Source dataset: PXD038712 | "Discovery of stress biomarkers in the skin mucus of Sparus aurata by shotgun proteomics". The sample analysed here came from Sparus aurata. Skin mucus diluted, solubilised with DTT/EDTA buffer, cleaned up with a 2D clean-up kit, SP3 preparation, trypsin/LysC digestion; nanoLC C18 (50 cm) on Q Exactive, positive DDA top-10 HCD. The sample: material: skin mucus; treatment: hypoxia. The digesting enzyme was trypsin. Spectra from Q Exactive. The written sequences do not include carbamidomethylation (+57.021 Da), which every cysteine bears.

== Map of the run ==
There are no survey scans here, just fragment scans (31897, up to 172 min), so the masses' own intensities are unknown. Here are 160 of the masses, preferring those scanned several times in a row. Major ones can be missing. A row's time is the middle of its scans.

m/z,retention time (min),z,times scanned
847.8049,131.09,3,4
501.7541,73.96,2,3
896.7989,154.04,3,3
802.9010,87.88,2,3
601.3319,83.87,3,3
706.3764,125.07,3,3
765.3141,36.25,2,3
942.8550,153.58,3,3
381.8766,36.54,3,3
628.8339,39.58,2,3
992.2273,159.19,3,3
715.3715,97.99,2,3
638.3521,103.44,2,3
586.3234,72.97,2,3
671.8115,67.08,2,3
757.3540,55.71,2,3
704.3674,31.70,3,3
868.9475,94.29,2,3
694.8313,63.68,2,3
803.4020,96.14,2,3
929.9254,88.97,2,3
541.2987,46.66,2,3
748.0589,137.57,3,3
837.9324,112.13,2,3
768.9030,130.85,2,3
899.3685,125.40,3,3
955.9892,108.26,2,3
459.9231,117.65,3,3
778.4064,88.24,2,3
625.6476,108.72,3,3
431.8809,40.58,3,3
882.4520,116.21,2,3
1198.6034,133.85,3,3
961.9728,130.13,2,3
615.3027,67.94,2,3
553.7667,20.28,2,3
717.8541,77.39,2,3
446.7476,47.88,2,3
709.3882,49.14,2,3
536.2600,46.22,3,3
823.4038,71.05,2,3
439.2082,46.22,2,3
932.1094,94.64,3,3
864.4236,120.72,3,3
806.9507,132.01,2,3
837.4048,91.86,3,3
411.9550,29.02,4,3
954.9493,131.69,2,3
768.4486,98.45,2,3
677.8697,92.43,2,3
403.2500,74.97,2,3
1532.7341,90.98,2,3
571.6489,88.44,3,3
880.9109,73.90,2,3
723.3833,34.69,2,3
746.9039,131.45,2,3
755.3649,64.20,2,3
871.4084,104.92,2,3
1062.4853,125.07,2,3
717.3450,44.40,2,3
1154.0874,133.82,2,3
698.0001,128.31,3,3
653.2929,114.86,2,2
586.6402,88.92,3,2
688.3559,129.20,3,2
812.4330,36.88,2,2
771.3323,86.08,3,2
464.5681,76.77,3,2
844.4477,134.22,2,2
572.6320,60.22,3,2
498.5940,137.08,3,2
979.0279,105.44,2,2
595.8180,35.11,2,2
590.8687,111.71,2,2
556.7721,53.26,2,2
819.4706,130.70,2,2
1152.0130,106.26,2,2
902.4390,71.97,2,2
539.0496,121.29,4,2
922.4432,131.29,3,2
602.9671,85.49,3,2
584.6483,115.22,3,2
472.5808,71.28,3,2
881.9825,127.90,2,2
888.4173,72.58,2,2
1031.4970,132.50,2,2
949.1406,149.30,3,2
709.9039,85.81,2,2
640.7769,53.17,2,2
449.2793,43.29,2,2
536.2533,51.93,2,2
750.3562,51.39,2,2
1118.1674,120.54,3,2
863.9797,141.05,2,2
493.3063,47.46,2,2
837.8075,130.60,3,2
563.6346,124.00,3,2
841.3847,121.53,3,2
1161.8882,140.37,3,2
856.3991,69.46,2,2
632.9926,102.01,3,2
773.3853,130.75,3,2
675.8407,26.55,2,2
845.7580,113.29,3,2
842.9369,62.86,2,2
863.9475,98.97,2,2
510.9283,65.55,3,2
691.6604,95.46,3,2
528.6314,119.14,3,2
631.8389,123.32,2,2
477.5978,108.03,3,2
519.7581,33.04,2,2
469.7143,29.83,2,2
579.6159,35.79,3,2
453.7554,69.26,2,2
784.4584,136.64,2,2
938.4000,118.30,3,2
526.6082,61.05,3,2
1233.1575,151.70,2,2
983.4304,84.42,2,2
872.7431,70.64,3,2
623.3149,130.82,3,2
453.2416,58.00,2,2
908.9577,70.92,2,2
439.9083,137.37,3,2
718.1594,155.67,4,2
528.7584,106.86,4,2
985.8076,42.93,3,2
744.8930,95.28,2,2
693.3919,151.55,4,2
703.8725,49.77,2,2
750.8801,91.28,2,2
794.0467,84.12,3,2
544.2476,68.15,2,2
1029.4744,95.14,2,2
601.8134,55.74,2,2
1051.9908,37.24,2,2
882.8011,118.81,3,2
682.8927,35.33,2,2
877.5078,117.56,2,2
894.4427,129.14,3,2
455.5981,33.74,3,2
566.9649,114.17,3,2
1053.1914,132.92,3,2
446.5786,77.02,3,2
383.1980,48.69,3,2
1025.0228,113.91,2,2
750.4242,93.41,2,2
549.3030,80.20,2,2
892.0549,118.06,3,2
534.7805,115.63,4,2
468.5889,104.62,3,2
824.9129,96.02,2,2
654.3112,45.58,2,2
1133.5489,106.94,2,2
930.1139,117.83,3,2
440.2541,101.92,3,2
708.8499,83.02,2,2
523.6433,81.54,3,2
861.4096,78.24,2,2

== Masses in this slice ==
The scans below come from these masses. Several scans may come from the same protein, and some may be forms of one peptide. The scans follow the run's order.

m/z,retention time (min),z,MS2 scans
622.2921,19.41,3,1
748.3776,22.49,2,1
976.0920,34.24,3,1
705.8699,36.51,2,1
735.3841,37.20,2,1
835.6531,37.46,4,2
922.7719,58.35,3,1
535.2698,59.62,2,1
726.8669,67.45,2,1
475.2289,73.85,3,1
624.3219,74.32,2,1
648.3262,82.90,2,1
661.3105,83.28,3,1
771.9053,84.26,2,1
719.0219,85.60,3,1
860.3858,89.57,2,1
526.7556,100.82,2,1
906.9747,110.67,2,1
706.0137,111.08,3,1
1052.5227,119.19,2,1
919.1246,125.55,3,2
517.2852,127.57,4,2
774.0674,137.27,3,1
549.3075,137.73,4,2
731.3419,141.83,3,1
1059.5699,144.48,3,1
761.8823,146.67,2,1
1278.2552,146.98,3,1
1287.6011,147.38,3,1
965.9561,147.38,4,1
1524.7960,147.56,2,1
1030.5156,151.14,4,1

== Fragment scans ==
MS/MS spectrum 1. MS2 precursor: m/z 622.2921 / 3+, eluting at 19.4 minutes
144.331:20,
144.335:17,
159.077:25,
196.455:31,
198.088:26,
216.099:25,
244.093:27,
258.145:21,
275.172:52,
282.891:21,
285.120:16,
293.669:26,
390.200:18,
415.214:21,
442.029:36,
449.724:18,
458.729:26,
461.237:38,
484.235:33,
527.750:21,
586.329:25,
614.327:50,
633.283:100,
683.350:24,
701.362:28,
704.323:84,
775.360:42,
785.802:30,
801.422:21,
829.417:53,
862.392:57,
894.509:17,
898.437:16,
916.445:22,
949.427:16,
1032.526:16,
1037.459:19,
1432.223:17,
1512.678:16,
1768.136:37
Fragment matches: {"y2 +QK": 275.172, "y3 +D": 390.200, "y4 +A": 461.237, "y6 +GD": 633.283, "y7 +A": 704.323, "y8 +A": 775.360, "y9 +S": 862.392, "y10 +S": 949.427, "b6": 614.327, "b7 +S": 701.362, "b8 +Q": 829.417, "b8++": 415.214, "b9 +S": 916.445, "b9++": 458.729, "y2-NH3": 258.145, "b7-H2O": 683.350, "b9-H2O": 898.437, "b9-H2O++": 449.724, "a6": 586.329, "a8": 801.422, "int. SA": 159.077, "int. SQ-H2O": 198.088, "int. SQ": 216.099, "int. DQ": 244.093}
Match: SSRPSVSQSSSAAGDADQK
Chance of being right: 99%

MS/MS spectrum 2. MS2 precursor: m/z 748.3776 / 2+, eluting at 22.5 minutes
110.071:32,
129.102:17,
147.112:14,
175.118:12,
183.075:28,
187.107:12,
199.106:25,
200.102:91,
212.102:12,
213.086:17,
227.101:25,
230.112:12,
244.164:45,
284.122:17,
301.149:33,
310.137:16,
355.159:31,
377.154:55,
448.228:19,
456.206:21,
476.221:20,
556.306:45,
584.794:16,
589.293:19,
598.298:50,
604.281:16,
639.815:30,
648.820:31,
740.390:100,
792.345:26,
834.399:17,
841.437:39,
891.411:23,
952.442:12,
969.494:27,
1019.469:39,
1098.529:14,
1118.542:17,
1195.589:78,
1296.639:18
Fragment matches: {"y1 +K": 147.112, "y2 +P": 244.164, "y6": 556.306, "y8 +PS": 740.390, "y9 +T": 841.437, "y10 +Q": 969.494, "y11 +E": 1098.529, "y12 +P": 1195.589, "y12++": 598.298, "y13 +T": 1296.639, "y13++": 648.820, "b2 +AQ": 200.102, "b3 +T": 301.149, "y1-H2O": 129.102, "y12-H2O++": 589.293, "y13-H2O++": 639.815, "b2-NH3": 183.075, "b3-NH3": 284.122, "b10-H2O": 1019.469, "int. TP": 199.106, "int. QT-H2O": 212.102, "int. PE": 227.101, "int. QT": 230.112, "int. PEQ": 355.159, "int. QTPE": 456.206}
Match: AQTPEQTPSPGSAPK
Chance of being right: 90%

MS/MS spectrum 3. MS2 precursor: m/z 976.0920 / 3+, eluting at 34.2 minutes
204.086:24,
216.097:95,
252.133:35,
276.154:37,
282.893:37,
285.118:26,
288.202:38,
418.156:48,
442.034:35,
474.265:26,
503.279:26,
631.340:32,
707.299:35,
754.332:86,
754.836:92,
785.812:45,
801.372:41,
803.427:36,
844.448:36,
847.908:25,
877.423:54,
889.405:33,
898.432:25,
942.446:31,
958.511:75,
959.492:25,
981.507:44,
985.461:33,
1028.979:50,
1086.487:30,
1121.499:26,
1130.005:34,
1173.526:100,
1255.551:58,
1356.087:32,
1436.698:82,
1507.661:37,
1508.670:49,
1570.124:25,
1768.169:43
Fragment matches: {"y2 +EK": 276.154, "y4 +NL": 503.279, "y5 +Q": 631.340, "y7 +NV": 844.448, "y8 +H": 981.507, "y12": 1436.698, "y15++ +GNS": 847.908, "y16++ +T": 898.432, "y18++ +SS": 985.461, "y19++ +S": 1028.979, "y20++ +D": 1086.487, "y21++ +S": 1130.005, "y22++ +S": 1173.526, "y25++ +SDY": 1356.087, "b2 +NT": 216.097, "b4 +SD": 418.156, "y21-NH3++": 1121.499, "b3-H2O": 285.118}
Match: NTSDYSSDSSSTGNSPETQHNVQNLEK
Chance of being right: 99%

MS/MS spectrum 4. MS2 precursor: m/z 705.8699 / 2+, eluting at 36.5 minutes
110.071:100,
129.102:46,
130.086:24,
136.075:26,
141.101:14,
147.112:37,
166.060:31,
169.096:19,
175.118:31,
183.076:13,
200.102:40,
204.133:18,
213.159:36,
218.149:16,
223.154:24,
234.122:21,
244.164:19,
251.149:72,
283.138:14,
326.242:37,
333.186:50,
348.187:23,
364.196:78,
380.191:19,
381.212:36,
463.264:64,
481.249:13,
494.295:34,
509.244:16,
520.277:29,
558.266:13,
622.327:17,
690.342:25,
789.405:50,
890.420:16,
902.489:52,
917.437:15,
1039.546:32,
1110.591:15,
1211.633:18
Fragment matches: {"y1 +R": 175.118, "y3 +GT": 333.186, "y6 +LED": 690.342, "y7 +V": 789.405, "y8 +L": 902.489, "y9 +H": 1039.546, "y9++": 520.277, "y10 +A": 1110.591, "y11 +T": 1211.633, "b2 +AQ": 200.102, "b5 +TAH": 509.244, "b6 +L": 622.327, "b2-NH3": 183.076, "b3-H2O": 283.138, "a5": 481.249, "int. LVL": 326.242, "H immonium": 110.071}
Match: AQTAHLVLEDGTR
Chance of being right: 99%

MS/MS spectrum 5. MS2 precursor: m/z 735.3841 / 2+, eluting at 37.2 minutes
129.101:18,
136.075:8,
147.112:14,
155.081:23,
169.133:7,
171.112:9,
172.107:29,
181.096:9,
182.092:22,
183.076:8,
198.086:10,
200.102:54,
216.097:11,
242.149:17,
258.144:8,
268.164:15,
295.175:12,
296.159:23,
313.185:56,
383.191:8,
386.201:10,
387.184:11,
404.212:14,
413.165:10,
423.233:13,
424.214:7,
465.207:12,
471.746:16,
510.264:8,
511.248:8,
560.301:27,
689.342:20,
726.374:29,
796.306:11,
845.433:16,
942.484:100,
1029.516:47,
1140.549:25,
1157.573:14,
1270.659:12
Fragment matches: {"y1 +K": 147.112, "y3 +QE": 404.212, "y5 +GV": 560.301, "y6 +E": 689.342, "y8 +GV": 845.433, "y9 +P": 942.484, "y9++": 471.746, "y10 +S": 1029.516, "y11 +Q": 1157.573, "y12 +I": 1270.659, "b2 +QA": 200.102, "b3 +I": 313.185, "y1-H2O": 129.101, "y2-H2O": 258.144, "y3-H2O": 386.201, "y3-NH3": 387.184, "y11-NH3": 1140.549, "b2-H2O": 182.092, "b2-NH3": 183.076, "b3-H2O": 295.175, "b3-NH3": 296.159, "b4-H2O": 423.233, "b4-NH3": 424.214, "b5-H2O": 510.264, "b5-NH3": 511.248, "a2": 172.107, "prec-H2O++": 726.374, "int. PG": 155.081, "int. QS-H2O": 198.086, "int. QS": 216.097, "int. IQ": 242.149, "int. PGVE": 383.191}
Match: QAIQSPGVEGVQEK
Chance of being right: 99%

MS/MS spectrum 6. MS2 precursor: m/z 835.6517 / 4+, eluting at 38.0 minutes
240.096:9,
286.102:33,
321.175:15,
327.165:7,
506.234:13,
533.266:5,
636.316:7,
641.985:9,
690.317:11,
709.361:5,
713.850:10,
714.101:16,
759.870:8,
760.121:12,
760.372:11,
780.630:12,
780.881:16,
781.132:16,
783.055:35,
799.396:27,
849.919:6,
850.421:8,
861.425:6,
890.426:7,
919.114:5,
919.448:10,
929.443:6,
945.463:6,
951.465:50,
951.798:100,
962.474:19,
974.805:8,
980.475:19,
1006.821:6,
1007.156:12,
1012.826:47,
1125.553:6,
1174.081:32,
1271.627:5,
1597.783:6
Fragment matches: {"y3 +SSK": 321.175, "y12": 1271.627, "y12++": 636.316, "y15 +PQT": 1597.783, "y15++": 799.396, "y15+++": 533.266, "y16++ +T": 849.919, "y18++ +PQ": 962.474, "y18+++": 641.985, "y21++ +PQT": 1125.553, "y22++ +P": 1174.081, "y22+++": 783.055, "y26+++": 919.114, "y27+++ +P": 951.465, "y28+++ +S": 980.475, "y29+++ +P": 1012.826, "y29++++": 759.870, "b3-H2O": 286.102, "int. PQT": 327.165, "int. PSSPH": 506.234, "y29++++ isotope": 760.121, "y29++++ 2nd isotope": 760.372, "y16++ isotope": 850.421, "y26+++ isotope": 919.448, "y27+++ isotope": 951.798}
Match: DSTPSPSSPHPPQTPQTPQTPQRPAQSADSSK
Chance of being right: 90%

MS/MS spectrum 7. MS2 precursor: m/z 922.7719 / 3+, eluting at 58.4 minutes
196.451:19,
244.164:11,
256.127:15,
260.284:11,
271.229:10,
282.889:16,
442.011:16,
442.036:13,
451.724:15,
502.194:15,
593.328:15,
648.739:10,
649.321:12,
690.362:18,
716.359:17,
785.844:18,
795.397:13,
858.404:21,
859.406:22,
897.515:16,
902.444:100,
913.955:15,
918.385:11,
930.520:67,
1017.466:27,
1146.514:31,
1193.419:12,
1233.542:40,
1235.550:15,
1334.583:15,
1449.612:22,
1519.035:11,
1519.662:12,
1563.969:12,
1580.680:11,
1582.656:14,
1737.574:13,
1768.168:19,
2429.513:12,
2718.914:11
Fragment matches: {"y6": 690.362, "y8 +PD": 902.444, "y8++": 451.724, "y9 +D": 1017.466, "y10 +E": 1146.514, "y11 +S": 1233.542, "y12 +T": 1334.583, "y13 +D": 1449.612, "y14 +M": 1580.680, "y17++ +PAS": 918.385, "b9": 930.520, "b12++ +PAS": 593.328, "b14++ +MD": 716.359, "int. PAS": 256.127, "int. PASMD": 502.194}
Match: KKPSSSTTLPASMDTSEDPDTEEALK selected as M+1
Chance of being right: 90%

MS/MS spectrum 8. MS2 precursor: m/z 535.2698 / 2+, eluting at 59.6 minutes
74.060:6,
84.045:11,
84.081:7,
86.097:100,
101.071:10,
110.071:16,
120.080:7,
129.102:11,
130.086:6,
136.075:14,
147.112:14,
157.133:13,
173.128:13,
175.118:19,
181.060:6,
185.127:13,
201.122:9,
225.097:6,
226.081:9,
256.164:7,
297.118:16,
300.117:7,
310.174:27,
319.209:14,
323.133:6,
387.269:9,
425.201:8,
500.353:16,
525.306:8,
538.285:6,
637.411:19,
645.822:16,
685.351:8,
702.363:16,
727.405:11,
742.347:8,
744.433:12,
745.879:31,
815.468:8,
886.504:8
Fragment matches: {"y1 +K": 147.112, "y2 +Y": 310.174, "y3 +D": 425.201, "y4 +L": 538.285, "y5 +F": 685.351, "y1-H2O": 129.102, "y1-NH3": 130.086, "b2-H2O": 225.097, "b2-NH3": 226.081, "b3-NH3": 297.118, "b7-H2O": 742.347, "a1": 101.071, "Q-NH3 immonium": 84.045, "K-NH3 immonium": 84.081, "L/I immonium": 86.097, "F immonium": 120.080, "Y immonium": 136.075}
Match: QNAAFLDYK
Chance of being right: 99%

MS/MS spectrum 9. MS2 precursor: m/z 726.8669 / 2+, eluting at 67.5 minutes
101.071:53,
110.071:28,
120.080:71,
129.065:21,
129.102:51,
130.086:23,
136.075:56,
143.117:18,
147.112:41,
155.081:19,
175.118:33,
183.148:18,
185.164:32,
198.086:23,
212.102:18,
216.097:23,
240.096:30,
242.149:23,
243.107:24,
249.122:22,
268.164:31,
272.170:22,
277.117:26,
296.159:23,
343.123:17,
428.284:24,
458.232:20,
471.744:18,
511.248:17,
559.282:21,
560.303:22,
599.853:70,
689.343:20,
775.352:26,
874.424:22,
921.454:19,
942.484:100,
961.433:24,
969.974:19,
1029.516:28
Against scan 5, this peptide measures about 17.03 Da lighter. Recurring here: scan 5's y1, y5, y6, y9, y9++ and y10. Shifted by that mass: that scan's b3 to 296.159.
Fragment matches: {"y1 +K": 147.112, "y5": 560.303, "y6 +E": 689.343, "y9 +PGV": 942.484, "y9++": 471.744, "y10 +S": 1029.516, "b3 +[Gln->pyro-Glu]-QAI": 296.159, "b5 +QS": 511.248, "y1-H2O": 129.102, "y1-NH3": 130.086, "a2": 155.081, "a3": 268.164, "Q immonium": 101.071}
Match: [Gln->pyro-Glu]-QAIQSPGVEGVQEK
Chance of being right: 90%

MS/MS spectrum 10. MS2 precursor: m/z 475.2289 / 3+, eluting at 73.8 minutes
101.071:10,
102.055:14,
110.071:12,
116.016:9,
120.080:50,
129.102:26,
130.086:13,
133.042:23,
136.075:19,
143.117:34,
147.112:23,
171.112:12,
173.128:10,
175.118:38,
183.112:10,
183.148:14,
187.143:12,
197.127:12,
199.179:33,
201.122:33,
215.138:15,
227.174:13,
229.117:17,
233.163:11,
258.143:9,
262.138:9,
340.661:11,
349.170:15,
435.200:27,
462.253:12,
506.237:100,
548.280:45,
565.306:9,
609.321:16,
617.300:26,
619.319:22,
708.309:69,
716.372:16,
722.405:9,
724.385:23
Fragment matches: {"y1 +R": 175.118, "y3 +ME": 435.200, "y4 +A": 506.237, "y5 +L": 619.319, "y6 +P": 716.372, "b4": 548.280, "b5 +C": 708.309, "E immonium": 102.055, "C(cam) immonium": 133.042, "Y immonium": 136.075}
Match: YRLDCPLAMER
Chance of being right: 90%

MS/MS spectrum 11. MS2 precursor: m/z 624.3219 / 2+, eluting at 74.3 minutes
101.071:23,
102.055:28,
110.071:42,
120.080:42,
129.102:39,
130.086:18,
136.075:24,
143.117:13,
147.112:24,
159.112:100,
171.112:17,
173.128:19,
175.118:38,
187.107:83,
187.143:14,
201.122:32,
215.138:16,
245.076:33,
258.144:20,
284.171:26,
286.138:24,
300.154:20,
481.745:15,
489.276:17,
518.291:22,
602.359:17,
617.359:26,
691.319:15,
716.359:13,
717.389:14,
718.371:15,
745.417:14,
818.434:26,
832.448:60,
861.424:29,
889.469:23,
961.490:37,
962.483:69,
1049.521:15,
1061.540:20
Fragment matches: {"y1 +K": 147.112, "y2 +H": 284.171, "y5 +EMF": 691.319, "y7 +GI": 861.424, "y8++ +T": 481.745, "y9 +V": 1061.540, "b2 +SV": 187.107, "y1-H2O": 129.102, "y1-NH3": 130.086, "a2": 159.112, "int. GI-CO": 143.117, "int. GI": 171.112, "int. VT-CO": 173.128, "int. VT": 201.122, "int. VTG": 258.144, "int. GIE": 300.154, "E immonium": 102.055, "H immonium": 110.071, "F immonium": 120.080}
Match: SVVTGIEMFHK
Chance of being right: 90%

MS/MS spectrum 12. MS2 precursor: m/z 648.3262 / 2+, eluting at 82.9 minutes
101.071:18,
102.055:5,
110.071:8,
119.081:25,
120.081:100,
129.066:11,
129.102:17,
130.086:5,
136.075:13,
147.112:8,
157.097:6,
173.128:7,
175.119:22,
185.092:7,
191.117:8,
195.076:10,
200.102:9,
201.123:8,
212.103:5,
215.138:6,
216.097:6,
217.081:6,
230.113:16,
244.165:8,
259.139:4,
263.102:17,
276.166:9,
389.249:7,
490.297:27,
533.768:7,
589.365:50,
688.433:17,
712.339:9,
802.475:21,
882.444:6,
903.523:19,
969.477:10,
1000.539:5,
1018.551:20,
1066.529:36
Fragment matches: {"y1 +R": 175.119, "y5": 712.339, "y7 +GL": 882.444, "y8 +S": 969.477, "y9 +P": 1066.529, "y9++": 533.768, "b2 +TQ": 230.113, "b2-H2O": 212.103, "Q immonium": 101.071, "F immonium": 120.081}
Match: TQPSGLFFQDR
Chance of being right: 90%

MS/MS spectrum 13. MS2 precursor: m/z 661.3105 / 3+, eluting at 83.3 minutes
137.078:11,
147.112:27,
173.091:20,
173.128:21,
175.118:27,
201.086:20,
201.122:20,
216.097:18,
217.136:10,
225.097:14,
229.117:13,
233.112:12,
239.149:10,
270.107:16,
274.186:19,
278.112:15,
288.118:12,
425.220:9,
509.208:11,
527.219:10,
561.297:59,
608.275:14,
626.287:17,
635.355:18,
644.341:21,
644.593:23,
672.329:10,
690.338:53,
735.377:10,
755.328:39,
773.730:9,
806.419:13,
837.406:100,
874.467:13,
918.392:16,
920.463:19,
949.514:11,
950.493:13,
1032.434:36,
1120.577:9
Fragment matches: {"y1 +R": 175.118, "y2 +V": 274.186, "y5 +GTE": 561.297, "y6 +E": 690.338, "y7 +F": 837.406, "y8 +I": 950.493, "b2 +SH": 225.097, "b5 +NST": 527.219, "b6 +V": 626.287, "b7 +E": 755.328, "b8 +Y": 918.392, "b9 +N": 1032.434, "y6-H2O": 672.329, "b5-H2O": 509.208, "b6-H2O": 608.275, "int. TV-CO": 173.128, "int. TV": 201.122, "int. VE": 229.117, "int. EGT-H2O": 270.107, "int. YN": 278.112, "int. EGT": 288.118}
Match: SHNSTVEYNIFEGTEVR
Chance of being right: 99%

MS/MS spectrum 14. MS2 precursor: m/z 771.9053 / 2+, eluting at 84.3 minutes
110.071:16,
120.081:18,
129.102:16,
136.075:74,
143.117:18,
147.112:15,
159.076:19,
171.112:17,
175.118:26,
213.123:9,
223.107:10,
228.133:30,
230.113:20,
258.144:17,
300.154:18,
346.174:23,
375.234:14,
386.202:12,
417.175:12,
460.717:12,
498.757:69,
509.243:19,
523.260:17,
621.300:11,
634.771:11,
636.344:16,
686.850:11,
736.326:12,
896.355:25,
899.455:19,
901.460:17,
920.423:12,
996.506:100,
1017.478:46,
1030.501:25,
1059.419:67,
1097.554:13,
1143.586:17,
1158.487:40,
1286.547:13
Fragment matches: {"y1 +R": 175.118, "y4 +ANY": 523.260, "y5 +L": 636.344, "y7 +QH": 901.460, "y8 +E": 1030.501, "y9 +L": 1143.586, "y11++ +TQ": 686.850, "b2 +GI": 171.112, "a2": 143.117, "H immonium": 110.071, "Y immonium": 136.075}
Match: GITQLEQHLANYR
Chance of being right: 99%
Likely also present: SAVQVYCDMDSLR (2+, m/z 772.34): b2 159.076, b3 258.144, y3 375.234, b4 386.202, y5 621.300, y6 736.326, y7 896.355, y8 1059.419, y9 1158.487, y10 1286.547

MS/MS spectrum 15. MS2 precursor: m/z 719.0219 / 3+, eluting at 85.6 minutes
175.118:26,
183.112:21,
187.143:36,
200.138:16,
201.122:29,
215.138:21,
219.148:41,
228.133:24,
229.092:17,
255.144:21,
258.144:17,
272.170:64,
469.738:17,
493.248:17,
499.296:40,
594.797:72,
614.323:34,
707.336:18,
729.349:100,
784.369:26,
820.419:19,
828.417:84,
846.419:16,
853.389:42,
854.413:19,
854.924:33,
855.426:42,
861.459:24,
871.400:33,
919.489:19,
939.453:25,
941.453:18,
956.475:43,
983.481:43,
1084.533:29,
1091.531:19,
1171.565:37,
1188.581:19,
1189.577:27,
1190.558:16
Fragment matches: {"y1 +R": 175.118, "y2 +P": 272.170, "y4 +NI": 499.296, "y5 +D": 614.323, "y6 +D": 729.349, "y7 +V": 828.417, "y8 +Q": 956.475, "y10 +GA": 1084.533, "y11 +S": 1171.565, "b2 +NL": 228.133, "b4 +HQ": 493.248, "b7 +SGF": 784.369, "b8 +S": 871.400, "y2-NH3": 255.144, "y8-NH3": 939.453, "y8-H2O++": 469.738, "b8-H2O": 853.389, "a2": 200.138, "int. SL-H2O": 183.112, "int. SL": 201.122, "int. LSG": 258.144}
Match: NLHQSGFSLSGAQVDDNIPR
Chance of being right: 99%

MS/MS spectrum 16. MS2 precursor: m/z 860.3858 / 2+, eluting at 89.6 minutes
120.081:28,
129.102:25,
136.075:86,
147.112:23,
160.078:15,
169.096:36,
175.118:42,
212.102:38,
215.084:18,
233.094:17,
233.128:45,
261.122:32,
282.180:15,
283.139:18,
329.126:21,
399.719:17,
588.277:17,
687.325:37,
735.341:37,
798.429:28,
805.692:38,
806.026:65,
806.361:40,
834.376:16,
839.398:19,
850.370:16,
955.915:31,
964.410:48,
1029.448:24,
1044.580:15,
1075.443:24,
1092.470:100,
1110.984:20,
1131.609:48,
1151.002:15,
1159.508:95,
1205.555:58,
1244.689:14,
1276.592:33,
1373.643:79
Fragment matches: {"y1 +R": 175.118, "y4 +SYY": 588.277, "y5 +F": 735.341, "y6 +D": 850.370, "y7 +N": 964.410, "y8 +Q": 1092.470, "y9 +I": 1205.555, "y10 +A": 1276.592, "y11 +P": 1373.643, "y11++": 687.325, "b2 +MT": 233.094, "y8-NH3": 1075.443, "b2-H2O": 215.084, "b3-H2O": 329.126, "int. PA": 169.096, "int. NP": 212.102, "int. PAI": 282.180, "int. NPA": 283.139, "F immonium": 120.081, "Y immonium": 136.075}
Match: MTNPAIQNDFSYYR
Chance of being right: 90%

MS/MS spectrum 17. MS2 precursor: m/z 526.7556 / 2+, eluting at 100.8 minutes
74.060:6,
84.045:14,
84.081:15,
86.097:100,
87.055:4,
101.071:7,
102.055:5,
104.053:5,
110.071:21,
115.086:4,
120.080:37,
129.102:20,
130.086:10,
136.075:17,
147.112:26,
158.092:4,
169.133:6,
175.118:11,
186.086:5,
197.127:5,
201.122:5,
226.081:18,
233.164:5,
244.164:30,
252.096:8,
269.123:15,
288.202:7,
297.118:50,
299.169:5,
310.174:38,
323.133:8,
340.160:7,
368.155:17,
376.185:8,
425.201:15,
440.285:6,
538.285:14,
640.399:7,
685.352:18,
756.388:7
Against scan 8, the neutral mass is about 17.03 Da lighter. Shared peaks include scan 8's y1, y2, y3, y4 and y5.
Fragment matches: {"y1 +K": 147.112, "y2 +Y": 310.174, "y3 +D": 425.201, "y4 +L": 538.285, "y5 +F": 685.352, "y6 +A": 756.388, "b2 +[Gln->pyro-Glu]-QN": 226.081, "b3 +A": 297.118, "b4 +A": 368.155, "y1-H2O": 129.102, "y1-NH3": 130.086, "a1": 84.045, "a3": 269.123, "a4": 340.160, "int. NA-CO": 158.092, "int. NA": 186.086, "int. FLD": 376.185, "K-NH3 immonium": 84.081, "L/I immonium": 86.097, "N immonium": 87.055, "Q immonium": 101.071, "F immonium": 120.080, "Y immonium": 136.075}
Match: [Gln->pyro-Glu]-QNAAFLDYK
Chance of being right: 99%

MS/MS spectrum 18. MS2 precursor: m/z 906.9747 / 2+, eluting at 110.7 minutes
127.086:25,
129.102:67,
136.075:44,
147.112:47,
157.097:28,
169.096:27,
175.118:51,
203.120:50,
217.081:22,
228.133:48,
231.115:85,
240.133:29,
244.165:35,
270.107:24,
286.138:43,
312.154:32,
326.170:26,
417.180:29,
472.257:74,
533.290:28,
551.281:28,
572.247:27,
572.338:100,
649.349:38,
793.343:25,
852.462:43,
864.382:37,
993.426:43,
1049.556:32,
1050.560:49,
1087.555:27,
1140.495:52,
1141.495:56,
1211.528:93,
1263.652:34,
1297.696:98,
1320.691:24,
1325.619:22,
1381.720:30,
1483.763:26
Fragment matches: {"y1 +K": 147.112, "y5": 572.338, "y10": 1087.555, "y12 +PL": 1297.696, "y12++": 649.349, "y14 +GE": 1483.763, "b2 +VM": 231.115, "y1-H2O": 129.102, "a2": 203.120, "int. VGE": 286.138, "int. PLD": 326.170, "int. MVGE": 417.180}
Match: VMVGEPLDEASLPSLQK
Chance of being right: 90%

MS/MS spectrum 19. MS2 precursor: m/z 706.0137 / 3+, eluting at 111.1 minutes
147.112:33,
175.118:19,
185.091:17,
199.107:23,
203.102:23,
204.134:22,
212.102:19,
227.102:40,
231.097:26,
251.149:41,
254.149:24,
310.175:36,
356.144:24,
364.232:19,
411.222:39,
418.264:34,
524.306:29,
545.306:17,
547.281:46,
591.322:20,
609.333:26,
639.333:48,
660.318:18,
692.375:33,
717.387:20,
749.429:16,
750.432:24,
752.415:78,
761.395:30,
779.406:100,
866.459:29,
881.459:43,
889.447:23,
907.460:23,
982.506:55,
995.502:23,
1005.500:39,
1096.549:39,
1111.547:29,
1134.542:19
Fragment matches: {"y1 +R": 175.118, "y5": 547.281, "y7 +AV": 717.387}
Match: AWADTQDLQQELAVPSSTR
Chance of being right: 60%
Alternatives: something else (40%)

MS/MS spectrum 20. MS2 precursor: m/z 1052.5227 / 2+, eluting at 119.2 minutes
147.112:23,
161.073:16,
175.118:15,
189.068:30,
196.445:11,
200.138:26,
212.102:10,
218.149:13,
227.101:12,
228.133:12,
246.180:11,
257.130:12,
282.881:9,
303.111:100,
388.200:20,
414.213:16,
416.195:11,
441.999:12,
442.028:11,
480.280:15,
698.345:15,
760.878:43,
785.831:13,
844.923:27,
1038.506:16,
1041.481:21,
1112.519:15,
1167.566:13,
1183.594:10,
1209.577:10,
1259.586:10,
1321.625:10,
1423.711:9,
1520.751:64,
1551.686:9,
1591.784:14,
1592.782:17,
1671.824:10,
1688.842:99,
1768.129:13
Fragment matches: {"y1 +K": 147.112, "y2 +V": 246.180, "y4 +AY": 480.280, "y9": 1038.506, "y13": 1423.711, "y14 +P": 1520.751, "y14++": 760.878, "y15 +A": 1591.784, "y16 +P": 1688.842, "y16++": 844.923, "b2 +GM": 189.068, "b3 +N": 303.111, "b4 +L": 416.195, "y16-NH3": 1671.824, "a2": 161.073, "a4": 388.200, "int. NL-CO": 200.138, "int. NL": 228.133, "y15 isotope": 1592.782}
Match: GMNLPAPSGIQTNDLDAYVK
Chance of being right: 99%
Likely also present: DDGTYYEFGEDIPEAPER (2+, m/z 1051.95): y1 175.118, y6 698.345, y10 1112.519, y11 1259.586, y13 1551.686

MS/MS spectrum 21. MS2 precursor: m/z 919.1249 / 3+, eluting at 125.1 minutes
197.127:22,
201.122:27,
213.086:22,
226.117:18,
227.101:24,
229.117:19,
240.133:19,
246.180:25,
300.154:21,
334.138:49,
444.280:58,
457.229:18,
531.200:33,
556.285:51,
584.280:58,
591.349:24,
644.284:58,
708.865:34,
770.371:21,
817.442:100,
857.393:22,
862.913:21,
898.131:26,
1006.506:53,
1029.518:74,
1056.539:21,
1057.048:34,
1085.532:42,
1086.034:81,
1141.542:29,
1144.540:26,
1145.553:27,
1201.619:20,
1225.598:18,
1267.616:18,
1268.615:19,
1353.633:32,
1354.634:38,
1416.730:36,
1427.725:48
Fragment matches: {"y2 +VK": 246.180, "y8": 1006.506, "y12": 1416.730, "y12++": 708.865, "y21++": 1056.539, "b4": 531.200, "b5 +I": 644.284, "b13": 1268.615, "y24-NH3++": 1201.619, "int. GAP": 226.117, "int. APA": 240.133, "y21++ isotope": 1057.048}
Match: [Acetyl]-M[Oxidation]FHGIPVTGGVGGAPANKPELYEEVK
Chance of being right: 60%
Alternatives: something else (40%)

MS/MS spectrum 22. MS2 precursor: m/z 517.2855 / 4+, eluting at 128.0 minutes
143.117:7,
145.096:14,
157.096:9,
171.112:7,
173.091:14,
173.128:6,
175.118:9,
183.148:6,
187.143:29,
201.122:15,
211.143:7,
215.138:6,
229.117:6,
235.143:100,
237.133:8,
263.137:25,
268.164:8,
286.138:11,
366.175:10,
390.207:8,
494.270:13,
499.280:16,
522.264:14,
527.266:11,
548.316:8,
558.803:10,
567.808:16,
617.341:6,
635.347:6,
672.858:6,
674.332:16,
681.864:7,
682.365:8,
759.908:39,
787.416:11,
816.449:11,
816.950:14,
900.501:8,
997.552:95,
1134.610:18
Fragment matches: {"y1 +R": 175.118, "y3 +TN": 390.207, "y4 +H": 527.266, "y5 +F": 674.332, "y6 +I": 787.416, "y7 +L": 900.501, "y8 +P": 997.552, "y8++": 499.280, "y9 +H": 1134.610, "y9++": 567.808, "y10++ +V": 617.341, "y11++ +E": 681.864, "y13++ +GV": 759.908, "y14++ +L": 816.449, "b2 +YV": 263.137, "y9-H2O++": 558.803, "y11-H2O++": 672.858, "a2": 235.143, "int. VA-CO": 143.117, "int. AT-CO": 145.096, "int. GV": 157.096, "int. VA": 171.112, "int. AT": 173.091, "int. PL-CO": 183.148, "int. TL-CO": 187.143, "int. VE-CO": 201.122, "int. PL": 211.143, "int. TL": 215.138, "int. VE": 229.117, "int. VH": 237.133, "int. GVE": 286.138, "int. EVH": 366.175, "y11++ isotope": 682.365, "y14++ isotope": 816.950}
Match: YVATLGVEVHPLIFHTNR
Chance of being right: 99%

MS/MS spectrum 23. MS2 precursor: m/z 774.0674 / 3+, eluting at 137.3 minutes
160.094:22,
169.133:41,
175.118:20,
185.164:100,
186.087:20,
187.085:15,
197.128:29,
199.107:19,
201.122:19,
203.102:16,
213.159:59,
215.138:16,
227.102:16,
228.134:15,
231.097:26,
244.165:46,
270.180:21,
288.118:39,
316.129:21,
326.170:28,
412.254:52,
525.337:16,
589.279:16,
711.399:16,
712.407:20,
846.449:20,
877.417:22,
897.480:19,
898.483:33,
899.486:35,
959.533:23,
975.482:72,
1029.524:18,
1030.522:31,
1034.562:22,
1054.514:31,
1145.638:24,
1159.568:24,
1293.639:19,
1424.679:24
Fragment matches: {"y11": 1293.639, "y12 +M": 1424.679, "y15++ +ESI": 877.417, "y17++ +PV": 975.482, "y19++ +GT": 1054.514, "b2 +VL": 213.159, "b3 +G": 270.180, "a2": 185.164, "int. PVE": 326.170}
Match: VLGTPVESIMATEDRQLFADK
Chance of being right: 90%

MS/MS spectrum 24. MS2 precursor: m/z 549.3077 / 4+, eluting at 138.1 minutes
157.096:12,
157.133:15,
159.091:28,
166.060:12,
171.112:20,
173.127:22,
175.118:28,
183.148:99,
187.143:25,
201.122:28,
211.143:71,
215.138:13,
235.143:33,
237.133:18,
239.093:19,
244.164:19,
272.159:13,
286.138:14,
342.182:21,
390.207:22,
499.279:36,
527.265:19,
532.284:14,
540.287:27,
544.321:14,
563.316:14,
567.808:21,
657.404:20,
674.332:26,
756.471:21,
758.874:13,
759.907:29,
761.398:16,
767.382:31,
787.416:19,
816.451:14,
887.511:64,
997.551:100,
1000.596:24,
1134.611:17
Relative to scan 22, the neutral mass is about 128.09 Da heavier. The peaks in common include that scan's y5, y6, y8, y8++, y9, y9++, y13++ and y14++.
Fragment matches: {"y1 +R": 175.118, "y3 +TN": 390.207, "y4 +H": 527.265, "y5 +F": 674.332, "y6 +I": 787.416, "y8 +PL": 997.551, "y8++": 499.279, "y9 +H": 1134.611, "y9++": 567.808, "y13++": 759.907, "y14++ +L": 816.451, "b5": 563.316, "int. VAT": 272.159, "int. GVE": 286.138}
Match: KYVATLGVEVHPLIFHTNR
Chance of being right: 99%

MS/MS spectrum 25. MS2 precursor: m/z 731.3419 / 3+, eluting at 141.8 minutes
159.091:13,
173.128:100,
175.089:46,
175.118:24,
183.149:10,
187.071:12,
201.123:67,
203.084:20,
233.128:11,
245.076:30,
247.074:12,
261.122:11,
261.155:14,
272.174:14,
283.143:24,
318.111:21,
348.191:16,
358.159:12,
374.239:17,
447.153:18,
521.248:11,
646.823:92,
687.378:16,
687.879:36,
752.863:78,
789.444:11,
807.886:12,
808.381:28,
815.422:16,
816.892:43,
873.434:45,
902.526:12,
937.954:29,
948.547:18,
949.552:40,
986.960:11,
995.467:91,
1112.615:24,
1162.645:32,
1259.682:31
Fragment matches: {"y1 +R": 175.118, "y4 +TMN": 521.248, "y10++": 646.823, "y12++ +PD": 752.863, "y13++ +Q": 816.892, "y14++ +I": 873.434, "y15++ +E": 937.954, "y16++ +D": 995.467, "b2 +AM": 203.084, "b3 +D": 318.111, "b4 +E": 447.153, "y13-H2O++": 807.886, "y13-NH3++": 808.381, "y16-NH3++": 986.960, "a2": 175.089, "int. DE": 245.076, "int. MD": 247.074, "int. DEI": 358.159}
Match: AMDEIQPDLRELMETMNR
Chance of being right: 90%

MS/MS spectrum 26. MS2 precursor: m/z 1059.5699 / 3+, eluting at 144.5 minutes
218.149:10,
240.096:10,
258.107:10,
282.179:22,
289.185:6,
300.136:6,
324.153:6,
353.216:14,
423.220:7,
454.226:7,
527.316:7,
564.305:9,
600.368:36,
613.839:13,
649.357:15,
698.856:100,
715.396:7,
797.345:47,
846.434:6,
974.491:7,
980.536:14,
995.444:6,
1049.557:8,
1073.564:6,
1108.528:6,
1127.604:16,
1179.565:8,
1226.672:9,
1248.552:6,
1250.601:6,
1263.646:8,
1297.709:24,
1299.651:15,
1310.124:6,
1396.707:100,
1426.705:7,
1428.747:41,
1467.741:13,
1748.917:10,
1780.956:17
Fragment matches: {"y2 +AK": 218.149, "y3 +A": 289.185, "y6 +PTL": 600.368, "y7 +D": 715.396, "y8 +M": 846.434, "y9 +Q": 974.491, "y10 +V": 1073.564, "y12 +PE": 1299.651, "y13 +P": 1396.707, "y13++": 698.856, "y14 +A": 1467.741, "y17 +PAL": 1748.917, "b5": 527.316, "b9": 980.536, "b10 +F": 1127.604, "b10++": 564.305, "b11 +V": 1226.672, "b11++": 613.839, "b12 +A": 1297.709, "b12++": 649.357, "b13 +M": 1428.747, "b17": 1780.956, "int. PAL": 282.179, "int. AMP": 300.136, "int. PPE": 324.153, "int. PALA": 353.216, "int. PPEV": 423.220, "int. PNLE": 454.226}
Match: KLIGDPNLEFVAMPALAPPEVQMDPTLAAK
Chance of being right: 90%

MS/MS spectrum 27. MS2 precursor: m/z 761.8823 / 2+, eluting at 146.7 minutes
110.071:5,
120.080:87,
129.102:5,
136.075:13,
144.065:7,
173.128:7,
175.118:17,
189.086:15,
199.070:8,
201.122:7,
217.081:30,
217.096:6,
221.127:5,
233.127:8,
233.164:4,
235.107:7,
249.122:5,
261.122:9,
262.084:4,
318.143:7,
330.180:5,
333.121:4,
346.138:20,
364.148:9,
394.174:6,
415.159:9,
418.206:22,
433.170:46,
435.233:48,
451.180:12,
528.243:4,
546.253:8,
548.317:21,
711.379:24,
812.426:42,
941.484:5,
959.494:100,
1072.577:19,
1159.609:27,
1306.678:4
Fragment matches: {"y1 +R": 175.118, "y3 +PY": 435.233, "y4 +I": 548.317, "y5 +Y": 711.379, "y6 +T": 812.426, "y7 +F": 959.494, "y8 +I": 1072.577, "y9 +S": 1159.609, "y10 +F": 1306.678, "b2 +DT": 217.081, "b3 +F": 364.148, "b4 +S": 451.180, "y3-NH3": 418.206, "y7-H2O": 941.484, "b2-H2O": 199.070, "b3-H2O": 346.138, "b4-H2O": 433.170, "b5-H2O": 546.253, "a2": 189.086, "int. SI-CO": 173.128, "int. SI": 201.122, "int. FS-H2O": 217.096, "int. TF-CO": 221.127, "int. PY-CO": 233.127, "int. FS": 235.107, "int. TF": 249.122, "int. PY": 261.122, "F immonium": 120.080, "Y immonium": 136.075}
Match: DTFSIFTYIPYR
Chance of being right: 99%

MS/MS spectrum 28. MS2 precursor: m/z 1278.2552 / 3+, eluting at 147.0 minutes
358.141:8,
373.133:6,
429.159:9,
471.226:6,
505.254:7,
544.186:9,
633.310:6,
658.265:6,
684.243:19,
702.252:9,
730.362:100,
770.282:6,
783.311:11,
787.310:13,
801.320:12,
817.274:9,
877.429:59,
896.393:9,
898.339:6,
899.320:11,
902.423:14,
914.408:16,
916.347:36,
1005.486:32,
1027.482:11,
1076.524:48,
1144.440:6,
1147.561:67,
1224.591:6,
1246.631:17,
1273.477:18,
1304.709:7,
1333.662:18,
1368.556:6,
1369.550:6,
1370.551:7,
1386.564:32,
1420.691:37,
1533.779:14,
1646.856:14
Fragment matches: {"y4": 505.254, "y6 +GA": 633.310, "y7 +P": 730.362, "y8 +F": 877.429, "y9 +Q": 1005.486, "y10 +A": 1076.524, "y11 +A": 1147.561, "y12 +V": 1246.631, "y13 +S": 1333.662, "y14 +S": 1420.691, "y15 +L": 1533.779, "y16 +L": 1646.856, "b6": 658.265, "b7 +E": 787.310, "b8 +E": 916.347, "b10 +PM": 1144.440, "b11 +E": 1273.477, "b12 +I": 1386.564, "b7-NH3": 770.282, "b8-H2O": 898.339, "b8-NH3": 899.320, "b12-H2O": 1368.556, "b12-NH3": 1369.550, "int. EPM": 358.141, "int. ENE": 373.133, "int. PSED": 429.159, "int. PMEI": 471.226, "int. PSEDD": 544.186, "b12-NH3 isotope": 1370.551}
Match: VAEDENEEPMEIPSEDDGTVLLSSVAAQFPGACGLR
Chance of being right: 99%

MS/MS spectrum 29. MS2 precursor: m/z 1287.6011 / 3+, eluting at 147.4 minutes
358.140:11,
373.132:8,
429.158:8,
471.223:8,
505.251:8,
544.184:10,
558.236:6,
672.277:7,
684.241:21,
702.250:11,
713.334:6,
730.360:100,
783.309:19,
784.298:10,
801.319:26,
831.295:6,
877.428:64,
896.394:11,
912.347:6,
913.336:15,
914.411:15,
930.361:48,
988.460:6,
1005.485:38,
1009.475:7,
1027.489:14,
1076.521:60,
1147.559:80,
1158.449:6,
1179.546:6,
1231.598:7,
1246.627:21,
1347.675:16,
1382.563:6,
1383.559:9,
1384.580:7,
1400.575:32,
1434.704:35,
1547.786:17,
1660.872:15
Fragment matches: {"y4": 505.251, "y7 +PGA": 730.360, "y8 +F": 877.428, "y9 +Q": 1005.485, "y10 +A": 1076.521, "y11 +A": 1147.559, "y12 +V": 1246.627, "y13 +T": 1347.675, "y14 +S": 1434.704, "y15 +L": 1547.786, "y16 +L": 1660.872, "b5": 558.236, "b6 +N": 672.277, "b7 +E": 801.319, "b8 +E": 930.361, "b10 +PM": 1158.449, "b12 +EI": 1400.575, "y7-NH3": 713.334, "y9-NH3": 988.460, "b7-H2O": 783.309, "b7-NH3": 784.298, "b8-H2O": 912.347, "b8-NH3": 913.336, "b12-H2O": 1382.563, "b12-NH3": 1383.559, "int. EPM": 358.140, "int. EEN": 373.132, "int. PSED": 429.158, "int. PMEI": 471.223, "int. PSEDD": 544.184}
Match: VAEEENEEPMEIPSEDDGTVLLSTVAAQFPGACGLR
Chance of being right: 90%

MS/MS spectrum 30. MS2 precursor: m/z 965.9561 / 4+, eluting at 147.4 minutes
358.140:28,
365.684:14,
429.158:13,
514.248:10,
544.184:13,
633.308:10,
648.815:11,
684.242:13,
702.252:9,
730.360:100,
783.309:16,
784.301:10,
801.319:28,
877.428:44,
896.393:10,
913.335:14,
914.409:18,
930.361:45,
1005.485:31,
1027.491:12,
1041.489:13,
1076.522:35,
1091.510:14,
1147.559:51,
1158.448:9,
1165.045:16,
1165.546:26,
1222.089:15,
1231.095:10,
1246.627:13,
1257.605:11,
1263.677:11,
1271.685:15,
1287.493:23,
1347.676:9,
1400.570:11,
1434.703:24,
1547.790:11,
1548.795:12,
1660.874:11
Same neutral mass as scan 29, in a different charge state and at about the same time. Recurring here: that scan's y9, y10, y11, y12, y13, y14, y15 and y16.
Fragment matches: {"y6": 633.308, "y7 +P": 730.360, "y7++": 365.684, "y8 +F": 877.428, "y9 +Q": 1005.485, "y10 +A": 1076.522, "y11 +A": 1147.559, "y12 +V": 1246.627, "y13 +T": 1347.676, "y14 +S": 1434.703, "y15 +L": 1547.790, "y16 +L": 1660.874, "y24++": 1231.095, "b7": 801.319, "b8 +E": 930.361, "b10 +PM": 1158.448, "b11 +E": 1287.493, "b12 +I": 1400.570, "y24-H2O++": 1222.089, "b7-H2O": 783.309, "b7-NH3": 784.301, "b8-NH3": 913.335, "int. EPM": 358.140, "int. PSED": 429.158, "int. PSEDD": 544.184, "y15 isotope": 1548.795}
Match: VAEEENEEPMEIPSEDDGTVLLSTVAAQFPGACGLR
Chance of being right: 90%

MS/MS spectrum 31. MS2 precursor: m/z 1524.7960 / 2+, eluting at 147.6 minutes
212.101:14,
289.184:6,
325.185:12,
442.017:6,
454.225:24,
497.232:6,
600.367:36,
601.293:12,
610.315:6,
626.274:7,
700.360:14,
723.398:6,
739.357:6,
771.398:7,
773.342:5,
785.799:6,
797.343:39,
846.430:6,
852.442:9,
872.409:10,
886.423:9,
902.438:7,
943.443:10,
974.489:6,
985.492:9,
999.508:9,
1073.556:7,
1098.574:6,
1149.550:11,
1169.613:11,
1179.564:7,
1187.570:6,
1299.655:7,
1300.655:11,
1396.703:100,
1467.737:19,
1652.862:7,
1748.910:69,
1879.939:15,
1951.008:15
Relative to scan 26, this peptide measures about 128.11 Da lighter. The peaks in common include that scan's y6, y8, y9, y10, y12, y13, y14 and y17. Shifted by that mass: scan 26's b9 to 852.442 (b8 here), b10 to 999.508 (b9 here), b11 to 1098.574 (b10 here), b12 to 1169.613 (b11 here), b13 to 1300.655 (b12 here).
Fragment matches: {"y3 +AAK": 289.184, "y6 +PTL": 600.367, "y8 +MD": 846.430, "y9 +Q": 974.489, "y10 +V": 1073.556, "y12 +PE": 1299.655, "y13 +P": 1396.703, "y14 +A": 1467.737, "y17 +PAL": 1748.910, "y18 +M": 1879.939, "b6": 610.315, "b7 +L": 723.398, "b8 +E": 852.442, "b9 +F": 999.508, "b10 +V": 1098.574, "b11 +A": 1169.613, "b12 +M": 1300.655, "b16": 1652.862, "int. PN": 212.101, "int. PNL": 325.185, "int. PNLE": 454.225, "int. PNLEF": 601.293, "int. PNLEFV": 700.360}
Match: LIGDPNLEFVAMPALAPPEVQMDPTLAAK
Chance of being right: 99%

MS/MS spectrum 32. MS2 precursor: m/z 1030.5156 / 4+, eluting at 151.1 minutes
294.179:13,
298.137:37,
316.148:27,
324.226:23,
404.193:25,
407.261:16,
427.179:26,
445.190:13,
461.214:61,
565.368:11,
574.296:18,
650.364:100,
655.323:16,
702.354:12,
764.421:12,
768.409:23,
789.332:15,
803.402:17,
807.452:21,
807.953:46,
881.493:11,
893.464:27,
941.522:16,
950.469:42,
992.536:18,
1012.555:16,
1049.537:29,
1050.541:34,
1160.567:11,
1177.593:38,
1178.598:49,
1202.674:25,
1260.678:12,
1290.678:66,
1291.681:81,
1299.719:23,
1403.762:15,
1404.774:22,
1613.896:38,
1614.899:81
Fragment matches: nothing assigned
Match: unassigned

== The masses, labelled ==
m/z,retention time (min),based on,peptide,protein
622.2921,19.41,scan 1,SSRPSVSQSSSAAGDADQK,ARHGAP27
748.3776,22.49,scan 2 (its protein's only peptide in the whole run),AQTPEQTPSPGSAPK,Microtubule-associated protein futsch-like (A0A671YP83) (rests on one peptide)
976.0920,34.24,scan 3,NTSDYSSDSSSTGNSPETQHNVQNLEK,ARHGAP27
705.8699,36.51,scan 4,AQTAHLVLEDGTR,CPS1
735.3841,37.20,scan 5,QAIQSPGVEGVQEK,Family with sequence similarity 49 member Ba (A0A671USI8)
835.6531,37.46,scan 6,DSTPSPSSPHPPQTPQTPQTPQRPAQSADSSK,Echinoderm microtubule-associated protein-like 4 (A0A671XS99)
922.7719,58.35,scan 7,KKPSSSTTLPASMDTSEDPDTEEALK selected as M+1,STRN
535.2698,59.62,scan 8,QNAAFLDYK,C-factor-like (A0A671YWK5)
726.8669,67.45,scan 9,[Gln->pyro-Glu]-QAIQSPGVEGVQEK,Family with sequence similarity 49 member Ba (A0A671USI8)
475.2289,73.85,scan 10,YRLDCPLAMER,VPS28
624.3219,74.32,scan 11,SVVTGIEMFHK,TUFM
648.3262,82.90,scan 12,TQPSGLFFQDR,Dehydrogenase/reductase (SDR family) member 12 (A0A671XD08)
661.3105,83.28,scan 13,SHNSTVEYNIFEGTEVR,DPYSL2
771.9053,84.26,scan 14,GITQLEQHLANYR,CPS1
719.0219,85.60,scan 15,NLHQSGFSLSGAQVDDNIPR,DPYSL2
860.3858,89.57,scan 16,MTNPAIQNDFSYYR,Family with sequence similarity 49 member Ba (A0A671USI8)
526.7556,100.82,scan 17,[Gln->pyro-Glu]-QNAAFLDYK,C-factor-like (A0A671YWK5)
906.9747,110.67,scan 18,VMVGEPLDEASLPSLQK,CPS1
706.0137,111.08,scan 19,AWADTQDLQQELAVPSSTR (uncertain),"CPS1, if the peptide is right"
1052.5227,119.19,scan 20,GMNLPAPSGIQTNDLDAYVK,CC2D1B
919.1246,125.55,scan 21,[Acetyl]-M[Oxidation]FHGIPVTGGVGGAPANKPELYEEVK (uncertain),"VPS28, if the peptide is right"
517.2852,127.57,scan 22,YVATLGVEVHPLIFHTNR,RAN
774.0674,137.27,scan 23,VLGTPVESIMATEDRQLFADK,CPS1
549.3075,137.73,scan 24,KYVATLGVEVHPLIFHTNR,RAN
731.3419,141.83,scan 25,AMDEIQPDLRELMETMNR,VPS28
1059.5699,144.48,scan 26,KLIGDPNLEFVAMPALAPPEVQMDPTLAAK,RAN
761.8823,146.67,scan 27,DTFSIFTYIPYR,C-factor-like (A0A671YWK5)
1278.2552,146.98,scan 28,VAEDENEEPMEIPSEDDGTVLLSSVAAQFPGACGLR,a variant or close relative of TARDBP
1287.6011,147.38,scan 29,VAEEENEEPMEIPSEDDGTVLLSTVAAQFPGACGLR,TARDBP
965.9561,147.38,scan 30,VAEEENEEPMEIPSEDDGTVLLSTVAAQFPGACGLR,TARDBP
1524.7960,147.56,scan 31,LIGDPNLEFVAMPALAPPEVQMDPTLAAK,RAN
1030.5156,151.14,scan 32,unassigned,-

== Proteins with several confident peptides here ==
- Scans 1 and 3: 2 peptides of Rho GTPase activating protein 27 (ARHGAP27, A0A671YAS6). These scans cover residues 554-580 and 729-747 of its 970 residues.
- Scans 4, 14, 18 and 23: 4 peptides of Carbamoyl-phosphate synthase [ammonia], mitochondrial (CPS1, A0A671W8B0). These scans cover residues 43-55, 534-554, 916-928 and 1315-1331 of its 1538 residues. Scan 19 may belong here too.
- Scans 5, 9 and 16: 2 peptides of Family with sequence similarity 49 member Ba (LOC115572486, A0A671USI8). These scans cover residues 86-99 and 168-181 of its 347 residues.
- Scans 8, 17 and 27: 2 peptides of C-factor-like (LOC115575889, A0A671YWK5). These scans cover residues 168-179 and 233-241 of its 247 residues.
- Scans 10 and 25: 2 peptides of Vacuolar protein sorting-associated protein 28 homolog (VPS28, A0A671UEM2). These scans cover residues 100-110 and 150-167 of its 223 residues. Scan 21 may belong here too.
- Scans 13 and 15: 2 peptides of Dihydropyrimidinase like 2b (DPYSL2, A0A671Z2J7). These scans cover residues 509-525 and 619-638 of its 658 residues.
- Scans 22, 24, 26 and 31: 4 peptides of GTP-binding nuclear protein Ran (RAN, A0A671V8D0). These scans cover residues 38-56 and 183-212 of its 232 residues.
- Scans 28, 29 and 30: 2 peptides of TAR DNA-binding protein 43 (TARDBP, A0A671WC67) or of its close relatives.